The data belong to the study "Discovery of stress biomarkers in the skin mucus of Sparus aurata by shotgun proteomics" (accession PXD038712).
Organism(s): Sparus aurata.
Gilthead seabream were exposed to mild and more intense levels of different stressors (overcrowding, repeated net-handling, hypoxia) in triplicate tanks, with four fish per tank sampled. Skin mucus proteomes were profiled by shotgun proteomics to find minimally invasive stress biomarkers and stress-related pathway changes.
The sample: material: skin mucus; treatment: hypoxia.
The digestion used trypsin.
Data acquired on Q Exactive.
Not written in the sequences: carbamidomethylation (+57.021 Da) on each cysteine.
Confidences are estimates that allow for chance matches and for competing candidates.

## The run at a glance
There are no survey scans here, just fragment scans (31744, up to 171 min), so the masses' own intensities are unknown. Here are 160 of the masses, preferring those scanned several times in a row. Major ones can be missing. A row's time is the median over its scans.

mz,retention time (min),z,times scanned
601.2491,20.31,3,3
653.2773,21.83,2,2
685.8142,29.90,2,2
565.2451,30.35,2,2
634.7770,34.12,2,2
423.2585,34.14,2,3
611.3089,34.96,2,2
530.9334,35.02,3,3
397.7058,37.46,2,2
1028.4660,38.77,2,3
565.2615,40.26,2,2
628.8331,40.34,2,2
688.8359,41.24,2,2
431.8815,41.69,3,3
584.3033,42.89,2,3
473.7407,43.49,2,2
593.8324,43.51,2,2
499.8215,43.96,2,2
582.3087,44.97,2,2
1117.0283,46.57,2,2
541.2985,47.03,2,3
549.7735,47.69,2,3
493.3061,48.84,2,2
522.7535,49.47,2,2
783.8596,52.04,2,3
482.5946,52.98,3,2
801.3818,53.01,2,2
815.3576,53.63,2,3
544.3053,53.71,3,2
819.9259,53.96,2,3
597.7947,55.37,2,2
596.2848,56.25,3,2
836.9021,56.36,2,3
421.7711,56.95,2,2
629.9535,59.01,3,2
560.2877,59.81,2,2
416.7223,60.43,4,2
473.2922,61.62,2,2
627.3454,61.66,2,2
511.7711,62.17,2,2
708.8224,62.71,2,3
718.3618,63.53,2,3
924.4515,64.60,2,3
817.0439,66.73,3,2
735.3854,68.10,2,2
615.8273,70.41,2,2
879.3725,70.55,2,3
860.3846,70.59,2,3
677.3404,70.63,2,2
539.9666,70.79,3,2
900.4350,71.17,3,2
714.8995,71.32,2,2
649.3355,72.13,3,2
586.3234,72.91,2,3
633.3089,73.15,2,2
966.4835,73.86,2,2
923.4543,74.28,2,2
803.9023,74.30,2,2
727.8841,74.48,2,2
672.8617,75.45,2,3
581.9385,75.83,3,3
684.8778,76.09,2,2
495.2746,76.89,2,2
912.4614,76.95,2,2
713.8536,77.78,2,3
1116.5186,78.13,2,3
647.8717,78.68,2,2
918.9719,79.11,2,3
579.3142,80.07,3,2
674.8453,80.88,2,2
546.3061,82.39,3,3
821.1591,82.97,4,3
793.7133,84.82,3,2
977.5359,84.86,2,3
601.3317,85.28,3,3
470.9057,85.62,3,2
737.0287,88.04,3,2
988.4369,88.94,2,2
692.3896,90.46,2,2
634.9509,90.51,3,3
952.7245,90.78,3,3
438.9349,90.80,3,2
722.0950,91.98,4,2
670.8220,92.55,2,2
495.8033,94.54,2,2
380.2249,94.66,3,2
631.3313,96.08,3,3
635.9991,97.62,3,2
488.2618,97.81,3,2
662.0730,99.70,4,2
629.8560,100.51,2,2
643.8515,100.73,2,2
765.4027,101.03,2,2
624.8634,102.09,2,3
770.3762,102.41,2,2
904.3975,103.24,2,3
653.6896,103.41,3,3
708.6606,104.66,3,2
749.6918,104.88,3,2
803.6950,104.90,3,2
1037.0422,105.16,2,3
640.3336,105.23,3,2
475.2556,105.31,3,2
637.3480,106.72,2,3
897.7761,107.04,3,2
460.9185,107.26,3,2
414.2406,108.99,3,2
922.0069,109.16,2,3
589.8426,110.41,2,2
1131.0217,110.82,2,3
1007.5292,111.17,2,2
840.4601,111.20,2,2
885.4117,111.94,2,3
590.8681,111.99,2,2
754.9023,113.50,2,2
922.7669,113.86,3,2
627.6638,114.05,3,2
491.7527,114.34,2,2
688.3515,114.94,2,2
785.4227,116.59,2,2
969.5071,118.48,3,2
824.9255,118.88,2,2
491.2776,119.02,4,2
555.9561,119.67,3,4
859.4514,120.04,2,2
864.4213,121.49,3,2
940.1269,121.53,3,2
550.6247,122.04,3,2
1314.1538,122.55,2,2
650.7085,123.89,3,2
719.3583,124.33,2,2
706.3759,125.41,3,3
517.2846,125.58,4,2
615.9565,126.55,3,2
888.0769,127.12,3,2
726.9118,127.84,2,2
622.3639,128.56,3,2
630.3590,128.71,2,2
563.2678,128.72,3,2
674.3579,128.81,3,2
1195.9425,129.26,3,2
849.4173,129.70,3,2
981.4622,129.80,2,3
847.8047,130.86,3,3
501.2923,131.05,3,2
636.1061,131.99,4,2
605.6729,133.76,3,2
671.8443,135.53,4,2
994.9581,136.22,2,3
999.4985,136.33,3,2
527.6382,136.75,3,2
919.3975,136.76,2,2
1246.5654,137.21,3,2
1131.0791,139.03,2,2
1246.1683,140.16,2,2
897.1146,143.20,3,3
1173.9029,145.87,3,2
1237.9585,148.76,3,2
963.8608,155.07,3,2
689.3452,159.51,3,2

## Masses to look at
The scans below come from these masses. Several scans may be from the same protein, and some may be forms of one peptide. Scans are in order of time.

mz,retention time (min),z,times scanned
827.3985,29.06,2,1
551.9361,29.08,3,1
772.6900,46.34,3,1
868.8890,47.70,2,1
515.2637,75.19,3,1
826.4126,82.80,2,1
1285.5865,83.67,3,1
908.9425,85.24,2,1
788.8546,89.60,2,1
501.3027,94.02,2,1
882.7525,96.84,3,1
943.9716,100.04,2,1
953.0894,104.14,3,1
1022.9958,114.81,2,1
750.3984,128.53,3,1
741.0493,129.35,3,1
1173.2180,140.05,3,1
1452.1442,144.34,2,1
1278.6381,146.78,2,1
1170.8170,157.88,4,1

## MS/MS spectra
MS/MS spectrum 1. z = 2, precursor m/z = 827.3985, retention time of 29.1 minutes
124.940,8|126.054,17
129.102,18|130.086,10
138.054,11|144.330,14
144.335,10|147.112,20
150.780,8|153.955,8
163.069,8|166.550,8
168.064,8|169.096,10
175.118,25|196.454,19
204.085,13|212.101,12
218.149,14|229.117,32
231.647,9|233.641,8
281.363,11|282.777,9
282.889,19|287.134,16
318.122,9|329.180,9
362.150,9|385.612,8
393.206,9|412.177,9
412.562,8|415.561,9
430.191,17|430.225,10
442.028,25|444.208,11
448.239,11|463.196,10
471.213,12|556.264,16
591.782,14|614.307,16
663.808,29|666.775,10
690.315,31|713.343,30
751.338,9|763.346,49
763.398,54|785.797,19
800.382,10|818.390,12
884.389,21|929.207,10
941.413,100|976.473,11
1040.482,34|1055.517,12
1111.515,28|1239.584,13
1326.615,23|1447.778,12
Best match: IDVSGAAVGGHGGSQGER
P(correct): 0.99
Protein: GRIP1 associated protein 1 (GRIPAP1, A0A671TZ74)
Ions assigned: 175.118: y1, 229.117: b2, 287.134: y2-NH3, 471.213: y10²⁺, 556.264: y12²⁺, 591.782: y13²⁺, 614.307: b7, 663.808: y15²⁺, 690.315: y7, 713.343: y16²⁺, 818.390: precursor-H2O²⁺, 884.389: y9, 941.413: y10, 1040.482: y11, 1111.515: y12, 1239.584: y14, 1326.615: y15

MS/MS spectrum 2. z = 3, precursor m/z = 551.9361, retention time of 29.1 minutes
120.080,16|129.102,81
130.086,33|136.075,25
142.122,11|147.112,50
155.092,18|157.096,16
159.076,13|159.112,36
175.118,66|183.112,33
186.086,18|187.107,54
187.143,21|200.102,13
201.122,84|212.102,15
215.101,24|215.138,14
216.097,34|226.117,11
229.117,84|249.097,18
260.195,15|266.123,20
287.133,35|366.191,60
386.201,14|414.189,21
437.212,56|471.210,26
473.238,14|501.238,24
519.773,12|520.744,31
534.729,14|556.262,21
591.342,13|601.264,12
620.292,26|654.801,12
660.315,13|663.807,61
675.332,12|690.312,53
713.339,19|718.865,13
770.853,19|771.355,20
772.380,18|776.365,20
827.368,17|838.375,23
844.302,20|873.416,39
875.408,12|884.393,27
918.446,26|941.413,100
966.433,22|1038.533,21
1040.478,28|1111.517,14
The same neutral mass as scan 1, at another charge and at about the same time. Shared peaks include scan 1's y9, y10, y10²⁺, y11, y12, y12²⁺, y15²⁺ and y16²⁺.
Best match: IDVSGAAVGGHGGSQGER
P(correct): 0.99
Protein: GRIP1 associated protein 1 (GRIPAP1, A0A671TZ74)
Ions assigned: 129.102: VG-CO internal, 157.096: VG internal, 159.112: VS-CO internal, 175.118: y1, 186.086: QG internal, 187.107: VS internal, 200.102: GAA internal, 201.122: a2, 215.101: DV internal, 216.097: SQ internal, 229.117: b2, 287.133: y2-NH3, 414.189: y8²⁺, 471.210: y10²⁺, 520.744: y11²⁺, 556.262: y12²⁺, 620.292: y14²⁺, 654.801: y15-H2O²⁺, 663.807: y15²⁺, 690.312: y7, 713.339: y16²⁺, 770.853: y17²⁺, 771.355: y17²⁺ iso1, 827.368: y8, 884.393: y9, 941.413: y10, 1040.478: y11, 1111.517: y12

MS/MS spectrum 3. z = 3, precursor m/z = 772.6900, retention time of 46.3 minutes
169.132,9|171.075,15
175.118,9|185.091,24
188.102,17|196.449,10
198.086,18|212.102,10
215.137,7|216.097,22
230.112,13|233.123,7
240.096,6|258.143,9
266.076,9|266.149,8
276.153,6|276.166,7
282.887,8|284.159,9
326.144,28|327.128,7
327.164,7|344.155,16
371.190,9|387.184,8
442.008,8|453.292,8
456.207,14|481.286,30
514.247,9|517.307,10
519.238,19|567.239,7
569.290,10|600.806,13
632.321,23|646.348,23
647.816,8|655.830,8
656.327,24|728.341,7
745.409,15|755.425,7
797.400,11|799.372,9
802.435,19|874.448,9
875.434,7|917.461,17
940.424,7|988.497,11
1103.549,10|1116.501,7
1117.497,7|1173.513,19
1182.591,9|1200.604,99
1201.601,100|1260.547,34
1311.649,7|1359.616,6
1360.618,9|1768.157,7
Best match: AGRPVPSCDASDDADGVEIQTR
P(correct): 0.99
Protein: DNA (cytosine-5-)-methyltransferase (DNMT3A, A0A671UVE2)
Ions assigned: 175.118: y1, 276.166: y2, 453.292: a5, 481.286: b5, 517.307: y4, 646.348: y5, 745.409: y6, 802.435: y7, 917.461: y8, 940.424: b9, 988.497: y9
Looks chimeric with: NTQPTQEIIDQEK, charge 2, m/z 772.38; its peaks: 216.097: b2, 276.153: y2, 344.155: b3, 519.238: y4, 632.321: y5, 874.448: y7, 1103.549: y9, 1200.604: y10

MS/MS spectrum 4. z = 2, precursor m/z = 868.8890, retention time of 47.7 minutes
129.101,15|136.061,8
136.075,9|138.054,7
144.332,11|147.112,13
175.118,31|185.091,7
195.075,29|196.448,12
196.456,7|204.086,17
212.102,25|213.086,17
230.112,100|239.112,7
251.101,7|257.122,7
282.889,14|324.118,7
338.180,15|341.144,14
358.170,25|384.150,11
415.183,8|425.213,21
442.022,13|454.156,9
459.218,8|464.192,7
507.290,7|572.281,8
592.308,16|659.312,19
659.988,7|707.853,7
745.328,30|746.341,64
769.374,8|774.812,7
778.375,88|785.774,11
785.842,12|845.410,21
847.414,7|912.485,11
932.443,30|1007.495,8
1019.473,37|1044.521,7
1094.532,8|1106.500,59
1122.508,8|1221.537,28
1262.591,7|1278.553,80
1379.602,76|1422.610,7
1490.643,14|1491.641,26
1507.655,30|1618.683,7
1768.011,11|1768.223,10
Best match: TQQTGDSSSVSSFSYR
P(correct): 0.99
Protein: GRIP1 associated protein 1 (GRIPAP1, A0A671TZ74)
Ions assigned: 136.075: immonium Y, 175.118: y1, 212.102: b2-H2O, 213.086: b2-NH3, 230.112: b2, 251.101: SY internal, 257.122: QQ internal, 338.180: y2, 341.144: b3-NH3, 358.170: b3, 425.213: y3, 459.218: b4, 572.281: y4, 659.312: y5, 745.328: y14-H2O²⁺, 746.341: y6, 845.410: y7, 932.443: y8, 1019.473: y9, 1106.500: y10, 1221.537: y11, 1278.553: y12, 1379.602: y13, 1490.643: y14-NH3, 1507.655: y14, 1618.683: y15-NH3

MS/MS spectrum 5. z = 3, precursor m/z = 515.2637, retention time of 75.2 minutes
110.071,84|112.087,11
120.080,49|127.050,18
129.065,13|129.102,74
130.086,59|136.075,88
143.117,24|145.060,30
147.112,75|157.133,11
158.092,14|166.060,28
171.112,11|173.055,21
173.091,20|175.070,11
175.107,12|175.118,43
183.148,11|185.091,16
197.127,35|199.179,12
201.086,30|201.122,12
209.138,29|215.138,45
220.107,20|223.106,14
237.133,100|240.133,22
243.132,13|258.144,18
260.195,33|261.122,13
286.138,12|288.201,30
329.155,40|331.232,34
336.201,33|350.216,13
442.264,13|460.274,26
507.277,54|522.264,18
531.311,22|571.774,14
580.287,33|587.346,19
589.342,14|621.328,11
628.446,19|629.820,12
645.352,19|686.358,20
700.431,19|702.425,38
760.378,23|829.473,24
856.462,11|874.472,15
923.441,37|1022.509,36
Best match: DGIVHVYDNAEALK
P(correct): 0.99
Protein: AMP deaminase (AMPD3, A0A671TUS2)
Ions assigned: 110.071: immonium H, 129.102: y1-H2O, 130.086: y1-NH3, 136.075: immonium Y, 143.117: GI-CO internal, 145.060: a2, 147.112: y1, 171.112: GI internal, 173.055: b2, 173.091: AE-CO internal, 201.086: AE internal, 209.138: VH-CO internal, 237.133: VH internal, 258.144: a3, 260.195: y2, 286.138: b3, 331.232: y3, 336.201: VHV internal, 350.216: IVH internal, 442.264: y4-H2O, 460.274: y4, 522.264: b5, 531.311: y5, 571.774: y10-NH3²⁺, 580.287: y10²⁺, 621.328: b6, 629.820: y11²⁺, 645.352: y6, 686.358: y12²⁺, 760.378: y7, 923.441: y8, 1022.509: y9

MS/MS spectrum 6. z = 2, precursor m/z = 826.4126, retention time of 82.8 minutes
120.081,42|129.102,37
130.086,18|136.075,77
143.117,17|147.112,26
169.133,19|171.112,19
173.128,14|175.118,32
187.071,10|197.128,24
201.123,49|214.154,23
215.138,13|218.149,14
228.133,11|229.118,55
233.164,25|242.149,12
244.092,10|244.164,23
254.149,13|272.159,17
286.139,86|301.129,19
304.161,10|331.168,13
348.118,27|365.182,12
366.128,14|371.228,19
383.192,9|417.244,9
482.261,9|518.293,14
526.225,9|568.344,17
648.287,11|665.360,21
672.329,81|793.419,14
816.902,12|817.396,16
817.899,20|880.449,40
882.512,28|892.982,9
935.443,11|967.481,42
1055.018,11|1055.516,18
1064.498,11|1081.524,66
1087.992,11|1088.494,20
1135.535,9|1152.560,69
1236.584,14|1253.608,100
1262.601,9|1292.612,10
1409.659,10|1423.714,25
Best match: VEGLTANSSQFTLER
P(correct): 0.90
Protein: Beta-galactosidase (LOC115597773, A0A671VBT6)
Ions assigned: 120.081: immonium F, 143.117: GL-CO internal, 171.112: GL internal, 175.118: y1, 187.071: EG internal, 197.128: LT-H2O internal, 201.123: a2, 215.138: LT internal, 229.118: b2, 254.149: GLT-H2O internal, 272.159: GLT internal, 286.139: b3, 304.161: y2, 417.244: y3, 482.261: b5-H2O, 518.293: y4, 665.360: y5, 793.419: y6, 817.899: precursor-NH3²⁺, 880.449: y7, 967.481: y8, 1064.498: y9-NH3, 1081.524: y9, 1135.535: y10-NH3, 1152.560: y10, 1236.584: y11-NH3, 1253.608: y11, 1423.714: y13

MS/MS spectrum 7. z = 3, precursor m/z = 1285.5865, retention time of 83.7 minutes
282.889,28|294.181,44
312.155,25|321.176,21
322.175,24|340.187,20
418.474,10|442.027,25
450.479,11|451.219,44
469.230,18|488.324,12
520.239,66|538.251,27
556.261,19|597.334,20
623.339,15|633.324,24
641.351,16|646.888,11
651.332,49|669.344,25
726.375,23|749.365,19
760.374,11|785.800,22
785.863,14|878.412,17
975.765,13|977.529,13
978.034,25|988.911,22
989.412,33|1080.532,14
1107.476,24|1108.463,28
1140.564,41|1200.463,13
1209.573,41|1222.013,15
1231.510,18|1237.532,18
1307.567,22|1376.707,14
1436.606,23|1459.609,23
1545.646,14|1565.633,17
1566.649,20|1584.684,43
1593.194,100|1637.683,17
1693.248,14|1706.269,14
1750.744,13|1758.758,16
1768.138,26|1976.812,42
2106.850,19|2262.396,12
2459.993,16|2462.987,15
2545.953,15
Best match: EPIESIPAVSNKEPEQEPENAEEAENDEAEEVSSK isolated at M+1
P(correct): 0.90
Protein: LRR binding FLII interacting protein 1 (LRRFIP1, A0A671VB21)
Ions assigned: 321.176: y3, 322.175: b3-H2O, 340.187: b3, 451.219: b4-H2O, 469.230: b4, 538.251: b5-H2O, 556.261: b5, 597.334: PAVSNK internal, 641.351: a6, 651.332: b6-H2O, 669.344: b6, 749.365: y7, 878.412: y8, 988.911: y18²⁺, 989.412: y18²⁺ iso1, 1107.476: y10, 1108.463: y20-H2O²⁺, 1209.573: b22²⁺, 1222.013: y22-NH3²⁺, 1307.567: y12, 1376.707: b13-H2O, 1436.606: y13, 1459.609: y26²⁺, 1565.633: y14, 1566.649: y14 iso1, 1584.684: y29-NH3²⁺, 1593.194: y29²⁺, 1693.248: y31²⁺, 1750.744: y16, 1758.758: b32-NH3²⁺, 1976.812: y18, 2459.993: y22

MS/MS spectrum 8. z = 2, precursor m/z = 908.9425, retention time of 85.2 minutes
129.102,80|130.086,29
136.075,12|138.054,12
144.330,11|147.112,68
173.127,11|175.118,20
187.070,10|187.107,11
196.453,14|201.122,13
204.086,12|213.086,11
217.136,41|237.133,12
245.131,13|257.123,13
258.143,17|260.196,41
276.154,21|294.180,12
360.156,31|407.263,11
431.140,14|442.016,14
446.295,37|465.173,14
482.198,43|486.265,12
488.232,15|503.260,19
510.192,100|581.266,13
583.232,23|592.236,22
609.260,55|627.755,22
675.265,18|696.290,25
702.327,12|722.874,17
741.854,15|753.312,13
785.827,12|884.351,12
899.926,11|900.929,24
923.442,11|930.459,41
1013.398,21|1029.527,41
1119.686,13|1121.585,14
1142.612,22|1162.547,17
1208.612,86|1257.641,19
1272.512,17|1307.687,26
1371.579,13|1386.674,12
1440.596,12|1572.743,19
Best match: [Acetyl]-SENHVSGMETSAVSVLK
P(correct): 0.99
Protein: MIT, microtubule interacting and transport, domain containing 1 (MITD1, A0A671XKE5)
Ions assigned: 129.102: y1-H2O, 130.086: y1-NH3, 147.112: y1, 187.107: VS internal, 237.133: HV internal, 258.143: SAV internal, 260.196: y2, 446.295: y4, 482.198: a4, 510.192: b4, 581.266: a5, 592.236: b5-NH3, 609.260: b5, 627.755: b12-H2O²⁺, 696.290: b6, 722.874: y14²⁺, 753.312: b7, 884.351: b8, 899.926: precursor-H2O²⁺, 1013.398: b9, 1121.585: y11, 1208.612: y12, 1272.512: b12, 1307.687: y13, 1371.579: b13, 1440.596: b14-H2O

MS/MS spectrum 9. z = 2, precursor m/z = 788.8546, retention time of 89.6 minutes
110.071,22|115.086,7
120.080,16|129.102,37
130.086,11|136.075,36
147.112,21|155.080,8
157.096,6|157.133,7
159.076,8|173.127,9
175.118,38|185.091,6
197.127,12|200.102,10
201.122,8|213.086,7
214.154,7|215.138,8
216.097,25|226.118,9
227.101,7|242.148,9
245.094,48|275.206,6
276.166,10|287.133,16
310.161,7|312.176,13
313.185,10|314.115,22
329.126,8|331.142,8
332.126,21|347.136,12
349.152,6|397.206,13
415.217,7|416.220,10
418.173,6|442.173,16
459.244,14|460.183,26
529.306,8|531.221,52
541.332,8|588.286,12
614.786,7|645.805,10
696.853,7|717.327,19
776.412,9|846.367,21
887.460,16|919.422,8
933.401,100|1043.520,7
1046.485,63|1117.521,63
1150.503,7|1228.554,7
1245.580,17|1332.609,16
Best match: [Acetyl]-AMSQALSEEEFHR
P(correct): 0.99
Protein: GRIP1 associated protein 1 (GRIPAP1, A0A671TZ74)
Ions assigned: 110.071: immonium H, 120.080: immonium F, 173.127: LS-CO internal, 175.118: y1, 200.102: QA internal, 201.122: LS internal, 216.097: SQ internal, 245.094: b2, 287.133: SQA internal, 312.176: y2, 313.185: QAL internal, 314.115: b3-H2O, 329.126: MSQ-H2O internal, 332.126: b3, 347.136: MSQ internal, 418.173: MSQA internal, 442.173: b4-H2O, 459.244: y3, 460.183: b4, 531.221: b5, 588.286: y4, 614.786: y10-NH3²⁺, 717.327: y5, 846.367: y6, 933.401: y7, 1046.485: y8, 1117.521: y9, 1228.554: y10-NH3, 1245.580: y10, 1332.609: y11

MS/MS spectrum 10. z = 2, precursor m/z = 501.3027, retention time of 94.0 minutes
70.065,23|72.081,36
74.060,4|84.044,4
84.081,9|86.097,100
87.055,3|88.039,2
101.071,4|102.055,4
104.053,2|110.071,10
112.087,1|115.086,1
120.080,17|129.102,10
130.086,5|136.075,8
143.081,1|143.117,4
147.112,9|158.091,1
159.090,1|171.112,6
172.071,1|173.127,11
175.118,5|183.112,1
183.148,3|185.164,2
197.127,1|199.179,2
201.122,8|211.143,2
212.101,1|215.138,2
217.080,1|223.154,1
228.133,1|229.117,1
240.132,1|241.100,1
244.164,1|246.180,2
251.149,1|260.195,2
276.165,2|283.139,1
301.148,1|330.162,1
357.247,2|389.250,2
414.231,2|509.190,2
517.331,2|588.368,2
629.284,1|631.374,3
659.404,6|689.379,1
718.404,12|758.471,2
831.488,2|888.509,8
Best match: IGISELITR
P(correct): 0.99
Protein: Clustered mitochondria protein homolog (CLUH, A0A671XM97)
Ions assigned: 74.060: immonium T, 84.044: immonium E-H2O, 86.097: immonium L/I, 102.055: immonium E, 112.087: immonium R-NH3, 143.117: a2, 158.091: y1-NH3, 171.112: b2, 175.118: y1, 276.165: y2, 389.250: y3, 631.374: y5, 718.404: y6, 831.488: y7, 888.509: y8
Looks chimeric with: TVEGAGNIVAATGLVK, charge 3, m/z 500.62; its peaks: 147.112: y1, 201.122: b2, 246.180: y2, 330.162: b3, 517.331: y5, 588.368: y6, 629.284: b7, 659.404: y7, 758.471: y8

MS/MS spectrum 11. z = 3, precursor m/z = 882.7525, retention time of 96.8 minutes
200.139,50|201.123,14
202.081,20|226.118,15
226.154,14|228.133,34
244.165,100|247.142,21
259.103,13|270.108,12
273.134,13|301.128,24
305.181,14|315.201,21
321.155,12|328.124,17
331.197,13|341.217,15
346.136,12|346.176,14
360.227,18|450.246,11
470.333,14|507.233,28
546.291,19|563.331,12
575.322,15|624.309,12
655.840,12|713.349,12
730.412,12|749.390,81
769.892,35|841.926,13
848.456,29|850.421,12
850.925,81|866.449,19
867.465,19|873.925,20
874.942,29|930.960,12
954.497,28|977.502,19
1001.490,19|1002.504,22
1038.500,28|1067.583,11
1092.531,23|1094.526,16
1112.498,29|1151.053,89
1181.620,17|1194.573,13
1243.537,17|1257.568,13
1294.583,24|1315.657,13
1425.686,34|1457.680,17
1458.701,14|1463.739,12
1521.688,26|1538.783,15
Best match: SGGGSPQSQRPAELSDDEVGELFQR
P(correct): 0.99
Protein: GRIP1 associated protein 1 (GRIPAP1, A0A671TZ74)
Ions assigned: 202.081: b3, 259.103: b4, 328.124: b5-H2O, 346.136: b5, 450.246: y3, 563.331: y4, 749.390: y6, 848.456: y7, 930.960: y16²⁺, 977.502: y8, 1038.500: y18²⁺, 1092.531: y9, 1151.053: y20²⁺, 1194.573: y21²⁺, 1294.583: y11

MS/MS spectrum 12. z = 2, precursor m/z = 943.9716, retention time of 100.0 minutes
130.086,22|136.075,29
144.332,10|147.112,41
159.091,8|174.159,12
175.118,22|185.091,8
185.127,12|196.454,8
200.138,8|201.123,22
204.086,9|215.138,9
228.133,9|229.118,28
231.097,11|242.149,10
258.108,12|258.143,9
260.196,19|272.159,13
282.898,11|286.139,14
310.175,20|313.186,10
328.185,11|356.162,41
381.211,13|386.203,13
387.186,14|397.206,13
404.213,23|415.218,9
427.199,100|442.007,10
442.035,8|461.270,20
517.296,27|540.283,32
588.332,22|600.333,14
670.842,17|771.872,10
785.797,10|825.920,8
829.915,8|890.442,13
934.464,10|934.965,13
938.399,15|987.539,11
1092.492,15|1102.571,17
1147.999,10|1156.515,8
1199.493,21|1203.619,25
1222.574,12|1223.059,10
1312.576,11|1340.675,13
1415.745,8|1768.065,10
Best match: unassigned

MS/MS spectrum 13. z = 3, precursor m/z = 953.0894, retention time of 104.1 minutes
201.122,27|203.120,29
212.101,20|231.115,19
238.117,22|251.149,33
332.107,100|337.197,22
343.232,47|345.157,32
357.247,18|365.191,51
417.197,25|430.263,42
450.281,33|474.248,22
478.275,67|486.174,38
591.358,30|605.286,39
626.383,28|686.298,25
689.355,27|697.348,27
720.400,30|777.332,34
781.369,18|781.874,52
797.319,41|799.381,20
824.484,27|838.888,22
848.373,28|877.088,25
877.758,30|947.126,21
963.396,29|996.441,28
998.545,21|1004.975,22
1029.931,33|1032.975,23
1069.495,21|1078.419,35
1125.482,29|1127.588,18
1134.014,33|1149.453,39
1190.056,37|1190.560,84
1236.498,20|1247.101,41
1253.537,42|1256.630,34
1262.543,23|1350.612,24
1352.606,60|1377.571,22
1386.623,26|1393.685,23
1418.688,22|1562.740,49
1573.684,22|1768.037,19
Best match: TDDIPASVPNCNPVDLADDAGDGAQDSK
P(correct): 0.90
Protein: Clustered mitochondria protein homolog (CLUH, A0A671XM97)
Ions assigned: 332.107: b3, 486.174: PNCN internal, 605.286: y6, 777.332: y8, 781.369: b8-H2O, 799.381: b8, 848.373: y9, 963.396: y10, 1029.931: y20²⁺, 1078.419: y11, 1149.453: y12, 1262.543: y13, 1377.571: y14, 1573.684: y16

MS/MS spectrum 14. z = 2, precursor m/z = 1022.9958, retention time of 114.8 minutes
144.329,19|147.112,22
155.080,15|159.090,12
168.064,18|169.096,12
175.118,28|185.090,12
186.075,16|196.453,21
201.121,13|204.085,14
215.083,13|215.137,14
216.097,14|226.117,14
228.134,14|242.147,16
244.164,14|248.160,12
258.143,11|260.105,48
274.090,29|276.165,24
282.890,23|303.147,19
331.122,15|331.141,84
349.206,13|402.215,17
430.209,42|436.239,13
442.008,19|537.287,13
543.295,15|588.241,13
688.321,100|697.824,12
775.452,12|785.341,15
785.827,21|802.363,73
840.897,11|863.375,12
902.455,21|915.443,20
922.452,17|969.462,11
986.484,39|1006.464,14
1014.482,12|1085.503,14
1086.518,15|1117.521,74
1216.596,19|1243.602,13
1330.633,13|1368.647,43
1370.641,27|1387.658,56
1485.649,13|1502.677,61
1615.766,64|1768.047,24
Best match: GAMAVIDGNVMAINPGEETR
P(correct): 0.99
Protein: Clustered mitochondria protein homolog (CLUH, A0A671XM97)
Ions assigned: 155.080: PG internal, 175.118: y1, 228.134: IN internal, 260.105: b3, 276.165: y2, 303.147: a4, 331.141: b4, 402.215: a5, 430.209: b5, 543.295: b6, 688.321: y6, 785.341: y7-NH3, 802.363: y7, 915.443: y8, 969.462: y9-NH3, 986.484: y9, 1014.482: precursor-NH3²⁺, 1117.521: y10, 1216.596: y11, 1243.602: b13, 1330.633: y12, 1387.658: y13, 1485.649: y14-NH3, 1502.677: y14, 1615.766: y15

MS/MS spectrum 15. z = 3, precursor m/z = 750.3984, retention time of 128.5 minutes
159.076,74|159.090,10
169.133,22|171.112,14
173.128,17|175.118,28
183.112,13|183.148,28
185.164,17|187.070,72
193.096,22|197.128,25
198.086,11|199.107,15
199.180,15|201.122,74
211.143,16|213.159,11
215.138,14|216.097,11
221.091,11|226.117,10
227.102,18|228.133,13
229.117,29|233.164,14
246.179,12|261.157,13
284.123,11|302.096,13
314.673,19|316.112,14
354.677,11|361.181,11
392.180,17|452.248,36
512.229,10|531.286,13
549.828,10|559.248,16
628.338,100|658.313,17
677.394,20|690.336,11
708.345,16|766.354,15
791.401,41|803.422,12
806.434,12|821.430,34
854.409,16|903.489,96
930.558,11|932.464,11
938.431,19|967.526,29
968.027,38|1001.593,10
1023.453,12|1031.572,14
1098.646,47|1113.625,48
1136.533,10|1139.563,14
Best match: DAEPVICHTLPLPEGFQVVK
P(correct): 0.90
Protein: Transcriptional repressor CTCF (CTCF, A0A671YNQ7)
Ions assigned: 159.076: a2, 173.128: y3²⁺, 187.070: b2, 246.179: y2, 284.123: PEG internal, 316.112: b3, 452.248: y8²⁺, 512.229: b5, 559.248: PEGFQ internal, 658.313: PEGFQV internal, 677.394: y6, 708.345: PVICHT internal, 806.434: y7, 903.489: y8, 967.526: y17²⁺, 968.027: y17²⁺ iso1, 1023.453: b9, 1113.625: y10, 1136.533: b10

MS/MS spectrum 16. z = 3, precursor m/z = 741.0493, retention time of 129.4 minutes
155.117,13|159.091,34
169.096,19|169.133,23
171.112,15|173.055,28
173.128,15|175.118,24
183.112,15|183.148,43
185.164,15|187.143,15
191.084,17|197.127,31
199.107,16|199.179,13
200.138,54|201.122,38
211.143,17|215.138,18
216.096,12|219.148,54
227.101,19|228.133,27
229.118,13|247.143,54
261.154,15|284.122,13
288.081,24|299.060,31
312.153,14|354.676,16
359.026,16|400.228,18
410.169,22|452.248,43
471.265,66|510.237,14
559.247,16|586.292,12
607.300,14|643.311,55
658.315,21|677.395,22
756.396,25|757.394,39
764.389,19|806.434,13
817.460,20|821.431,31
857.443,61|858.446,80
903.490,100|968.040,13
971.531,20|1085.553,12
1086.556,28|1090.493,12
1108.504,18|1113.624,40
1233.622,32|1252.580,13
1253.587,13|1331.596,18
Best match: DGDPVICHTLPLPEGFQVVK
P(correct): 0.90
Protein: a variant or close relative of Transcriptional repressor CTCF (CTCF, A0A671YNQ7)
Ions assigned: 173.055: b2, 173.128: y3²⁺, 288.081: b3, 452.248: y8²⁺, 677.395: y6, 806.434: y7, 903.490: y8, 1090.493: b10-H2O, 1108.504: b10, 1113.624: y10
Looks chimeric with: VFFDITIGDAPAGR, charge 2, m/z 739.89; its peaks: 175.118: y1, 247.143: b2, 400.228: y4, 471.265: y5, 586.292: y6, 643.311: y7, 756.396: y8, 857.443: y9, 1085.553: y11

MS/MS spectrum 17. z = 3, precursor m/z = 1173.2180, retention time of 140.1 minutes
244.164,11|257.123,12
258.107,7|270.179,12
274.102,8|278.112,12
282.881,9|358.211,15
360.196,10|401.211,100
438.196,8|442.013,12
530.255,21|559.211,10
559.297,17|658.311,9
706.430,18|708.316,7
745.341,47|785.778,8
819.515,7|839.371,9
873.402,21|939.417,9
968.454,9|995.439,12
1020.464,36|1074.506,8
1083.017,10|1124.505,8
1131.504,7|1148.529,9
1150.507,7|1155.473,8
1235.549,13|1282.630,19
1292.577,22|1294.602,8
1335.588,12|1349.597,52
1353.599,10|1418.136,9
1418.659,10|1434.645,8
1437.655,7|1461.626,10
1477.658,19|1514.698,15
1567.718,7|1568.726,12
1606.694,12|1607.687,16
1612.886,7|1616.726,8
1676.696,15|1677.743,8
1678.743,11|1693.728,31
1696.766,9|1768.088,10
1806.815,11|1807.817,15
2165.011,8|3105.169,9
Best match: unknown
A peptide near this m/z would explain some peaks: SFSSEGIMGVQQTPLFISEQGGSQFQSQEPER, charge 3, m/z 1172.55; its peaks: 401.211: y3, 530.255: y4, 658.311: y5, 708.316: b7, 873.402: y7, 1148.529: y9, 1477.658: y13, 1806.815: y16

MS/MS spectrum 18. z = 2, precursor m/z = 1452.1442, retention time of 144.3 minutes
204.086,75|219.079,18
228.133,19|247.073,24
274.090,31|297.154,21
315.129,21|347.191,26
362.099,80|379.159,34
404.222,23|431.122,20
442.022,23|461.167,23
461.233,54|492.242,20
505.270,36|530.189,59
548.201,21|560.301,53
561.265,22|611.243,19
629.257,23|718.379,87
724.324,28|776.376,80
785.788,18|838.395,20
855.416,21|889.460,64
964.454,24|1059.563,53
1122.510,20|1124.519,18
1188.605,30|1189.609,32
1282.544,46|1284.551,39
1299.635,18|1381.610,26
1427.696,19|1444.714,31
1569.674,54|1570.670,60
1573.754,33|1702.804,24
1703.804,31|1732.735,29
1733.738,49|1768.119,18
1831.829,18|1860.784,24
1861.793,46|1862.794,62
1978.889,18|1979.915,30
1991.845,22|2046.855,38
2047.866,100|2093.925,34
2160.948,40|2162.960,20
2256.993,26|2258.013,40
Best match: DMDVSVYDFEEEQQEGLLSEVNAEK
P(correct): 0.99
Protein: Transcriptional repressor CTCF (CTCF, A0A671YNQ7)
Ions assigned: 219.079: a2, 247.073: b2, 315.129: QEG internal, 347.191: y3, 362.099: b3, 461.167: b4, 461.233: y4, 530.189: b5-H2O, 548.201: b5, 560.301: y5, 629.257: b6-H2O, 776.376: y7, 889.460: y8, 1059.563: y10, 1188.605: y11, 1189.609: y11 iso1, 1299.635: y12-NH3, 1427.696: y13-NH3, 1444.714: y13, 1573.754: y14, 1702.804: y15, 1703.804: y15 iso1, 1831.829: y16, 1978.889: y17, 2093.925: y18, 2256.993: y19, 2258.013: y19 iso1

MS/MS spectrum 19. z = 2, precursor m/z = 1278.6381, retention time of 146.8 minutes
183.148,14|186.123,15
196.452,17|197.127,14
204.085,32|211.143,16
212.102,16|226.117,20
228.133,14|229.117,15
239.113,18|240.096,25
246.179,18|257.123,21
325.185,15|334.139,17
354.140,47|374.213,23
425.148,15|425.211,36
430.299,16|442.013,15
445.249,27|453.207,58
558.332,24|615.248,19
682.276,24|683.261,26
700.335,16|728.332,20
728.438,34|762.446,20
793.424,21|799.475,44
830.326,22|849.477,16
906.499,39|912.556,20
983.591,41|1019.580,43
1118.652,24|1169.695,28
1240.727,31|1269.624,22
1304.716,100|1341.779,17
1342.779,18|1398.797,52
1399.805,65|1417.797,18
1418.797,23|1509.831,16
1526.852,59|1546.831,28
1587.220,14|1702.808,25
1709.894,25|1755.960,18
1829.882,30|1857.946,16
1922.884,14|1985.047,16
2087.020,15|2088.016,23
Best match: QQNVDDFYEIGEVLGSGQFAIVK
P(correct): 0.99
Protein: non-specific serine/threonine protein kinase (DAPK2, A0A671UI10)
Ions assigned: 229.117: EV internal, 239.113: b2-H2O, 240.096: b2-NH3, 246.179: y2, 257.123: b2, 354.140: b3-NH3, 430.299: y4, 453.207: b4-NH3, 682.276: b6-H2O, 683.261: b6-NH3, 762.446: y7, 830.326: b7-NH3, 849.477: y8, 906.499: y9, 1019.580: y10, 1118.652: y11, 1269.624: precursor-H2O²⁺, 1304.716: y13, 1417.797: y14, 1418.797: y14 iso1, 1546.831: y15, 1709.894: y16, 2087.020: y19, 2088.016: y19 iso1

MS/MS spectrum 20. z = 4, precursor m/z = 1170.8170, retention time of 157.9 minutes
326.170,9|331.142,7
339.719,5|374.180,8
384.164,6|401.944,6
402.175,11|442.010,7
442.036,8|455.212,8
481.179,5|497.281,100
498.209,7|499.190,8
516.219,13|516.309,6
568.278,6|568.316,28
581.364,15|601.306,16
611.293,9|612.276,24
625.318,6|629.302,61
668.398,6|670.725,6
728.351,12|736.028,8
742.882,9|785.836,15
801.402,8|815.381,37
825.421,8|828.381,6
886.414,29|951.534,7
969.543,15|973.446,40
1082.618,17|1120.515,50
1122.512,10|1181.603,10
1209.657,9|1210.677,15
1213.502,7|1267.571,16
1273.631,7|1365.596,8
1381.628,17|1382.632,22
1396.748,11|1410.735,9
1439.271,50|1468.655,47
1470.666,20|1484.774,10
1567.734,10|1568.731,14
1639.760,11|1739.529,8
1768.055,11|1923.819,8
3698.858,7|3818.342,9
Best match: no peptide assigned

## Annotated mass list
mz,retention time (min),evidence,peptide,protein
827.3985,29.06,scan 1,IDVSGAAVGGHGGSQGER,GRIPAP1
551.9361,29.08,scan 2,IDVSGAAVGGHGGSQGER,GRIPAP1
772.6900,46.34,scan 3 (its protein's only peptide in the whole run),AGRPVPSCDASDDADGVEIQTR,DNMT3A (rests on one peptide)
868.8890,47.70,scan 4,TQQTGDSSSVSSFSYR,GRIPAP1
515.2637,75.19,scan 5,DGIVHVYDNAEALK,AMPD3
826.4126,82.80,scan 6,VEGLTANSSQFTLER,Beta-galactosidase (A0A671VBT6)
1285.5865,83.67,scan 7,EPIESIPAVSNKEPEQEPENAEEAENDEAEEVSSK isolated at M+1,LRRFIP1
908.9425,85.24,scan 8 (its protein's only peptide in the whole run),[Acetyl]-SENHVSGMETSAVSVLK,MITD1 (rests on one peptide)
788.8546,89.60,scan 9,[Acetyl]-AMSQALSEEEFHR,GRIPAP1
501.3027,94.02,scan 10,IGISELITR,CLUH
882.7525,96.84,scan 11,SGGGSPQSQRPAELSDDEVGELFQR,GRIPAP1
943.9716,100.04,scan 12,unassigned,-
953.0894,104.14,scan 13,TDDIPASVPNCNPVDLADDAGDGAQDSK,CLUH
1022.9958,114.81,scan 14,GAMAVIDGNVMAINPGEETR,CLUH
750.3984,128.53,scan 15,DAEPVICHTLPLPEGFQVVK,CTCF
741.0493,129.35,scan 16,DGDPVICHTLPLPEGFQVVK,a variant or close relative of CTCF
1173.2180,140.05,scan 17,unassigned,-
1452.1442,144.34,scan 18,DMDVSVYDFEEEQQEGLLSEVNAEK,CTCF
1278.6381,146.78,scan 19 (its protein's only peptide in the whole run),QQNVDDFYEIGEVLGSGQFAIVK,DAPK2 (rests on one peptide)
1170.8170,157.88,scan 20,unassigned,-

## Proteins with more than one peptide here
- Scans 1, 2, 4, 9 and 11: 4 peptides of GRIP1 associated protein 1 (GRIPAP1, A0A671TZ74). These scans cover residues 2-14, 701-716, 730-754 and 799-816 of its 883 residues.
- Scans 10, 13 and 14: 3 peptides of Clustered mitochondria protein homolog (CLUH, A0A671XM97). These scans cover residues 5-32, 444-463 and 922-930 of its 1401 residues.
- Scans 15, 16 and 18: 3 peptides of Transcriptional repressor CTCF (CTCF, A0A671YNQ7) or of its close relatives.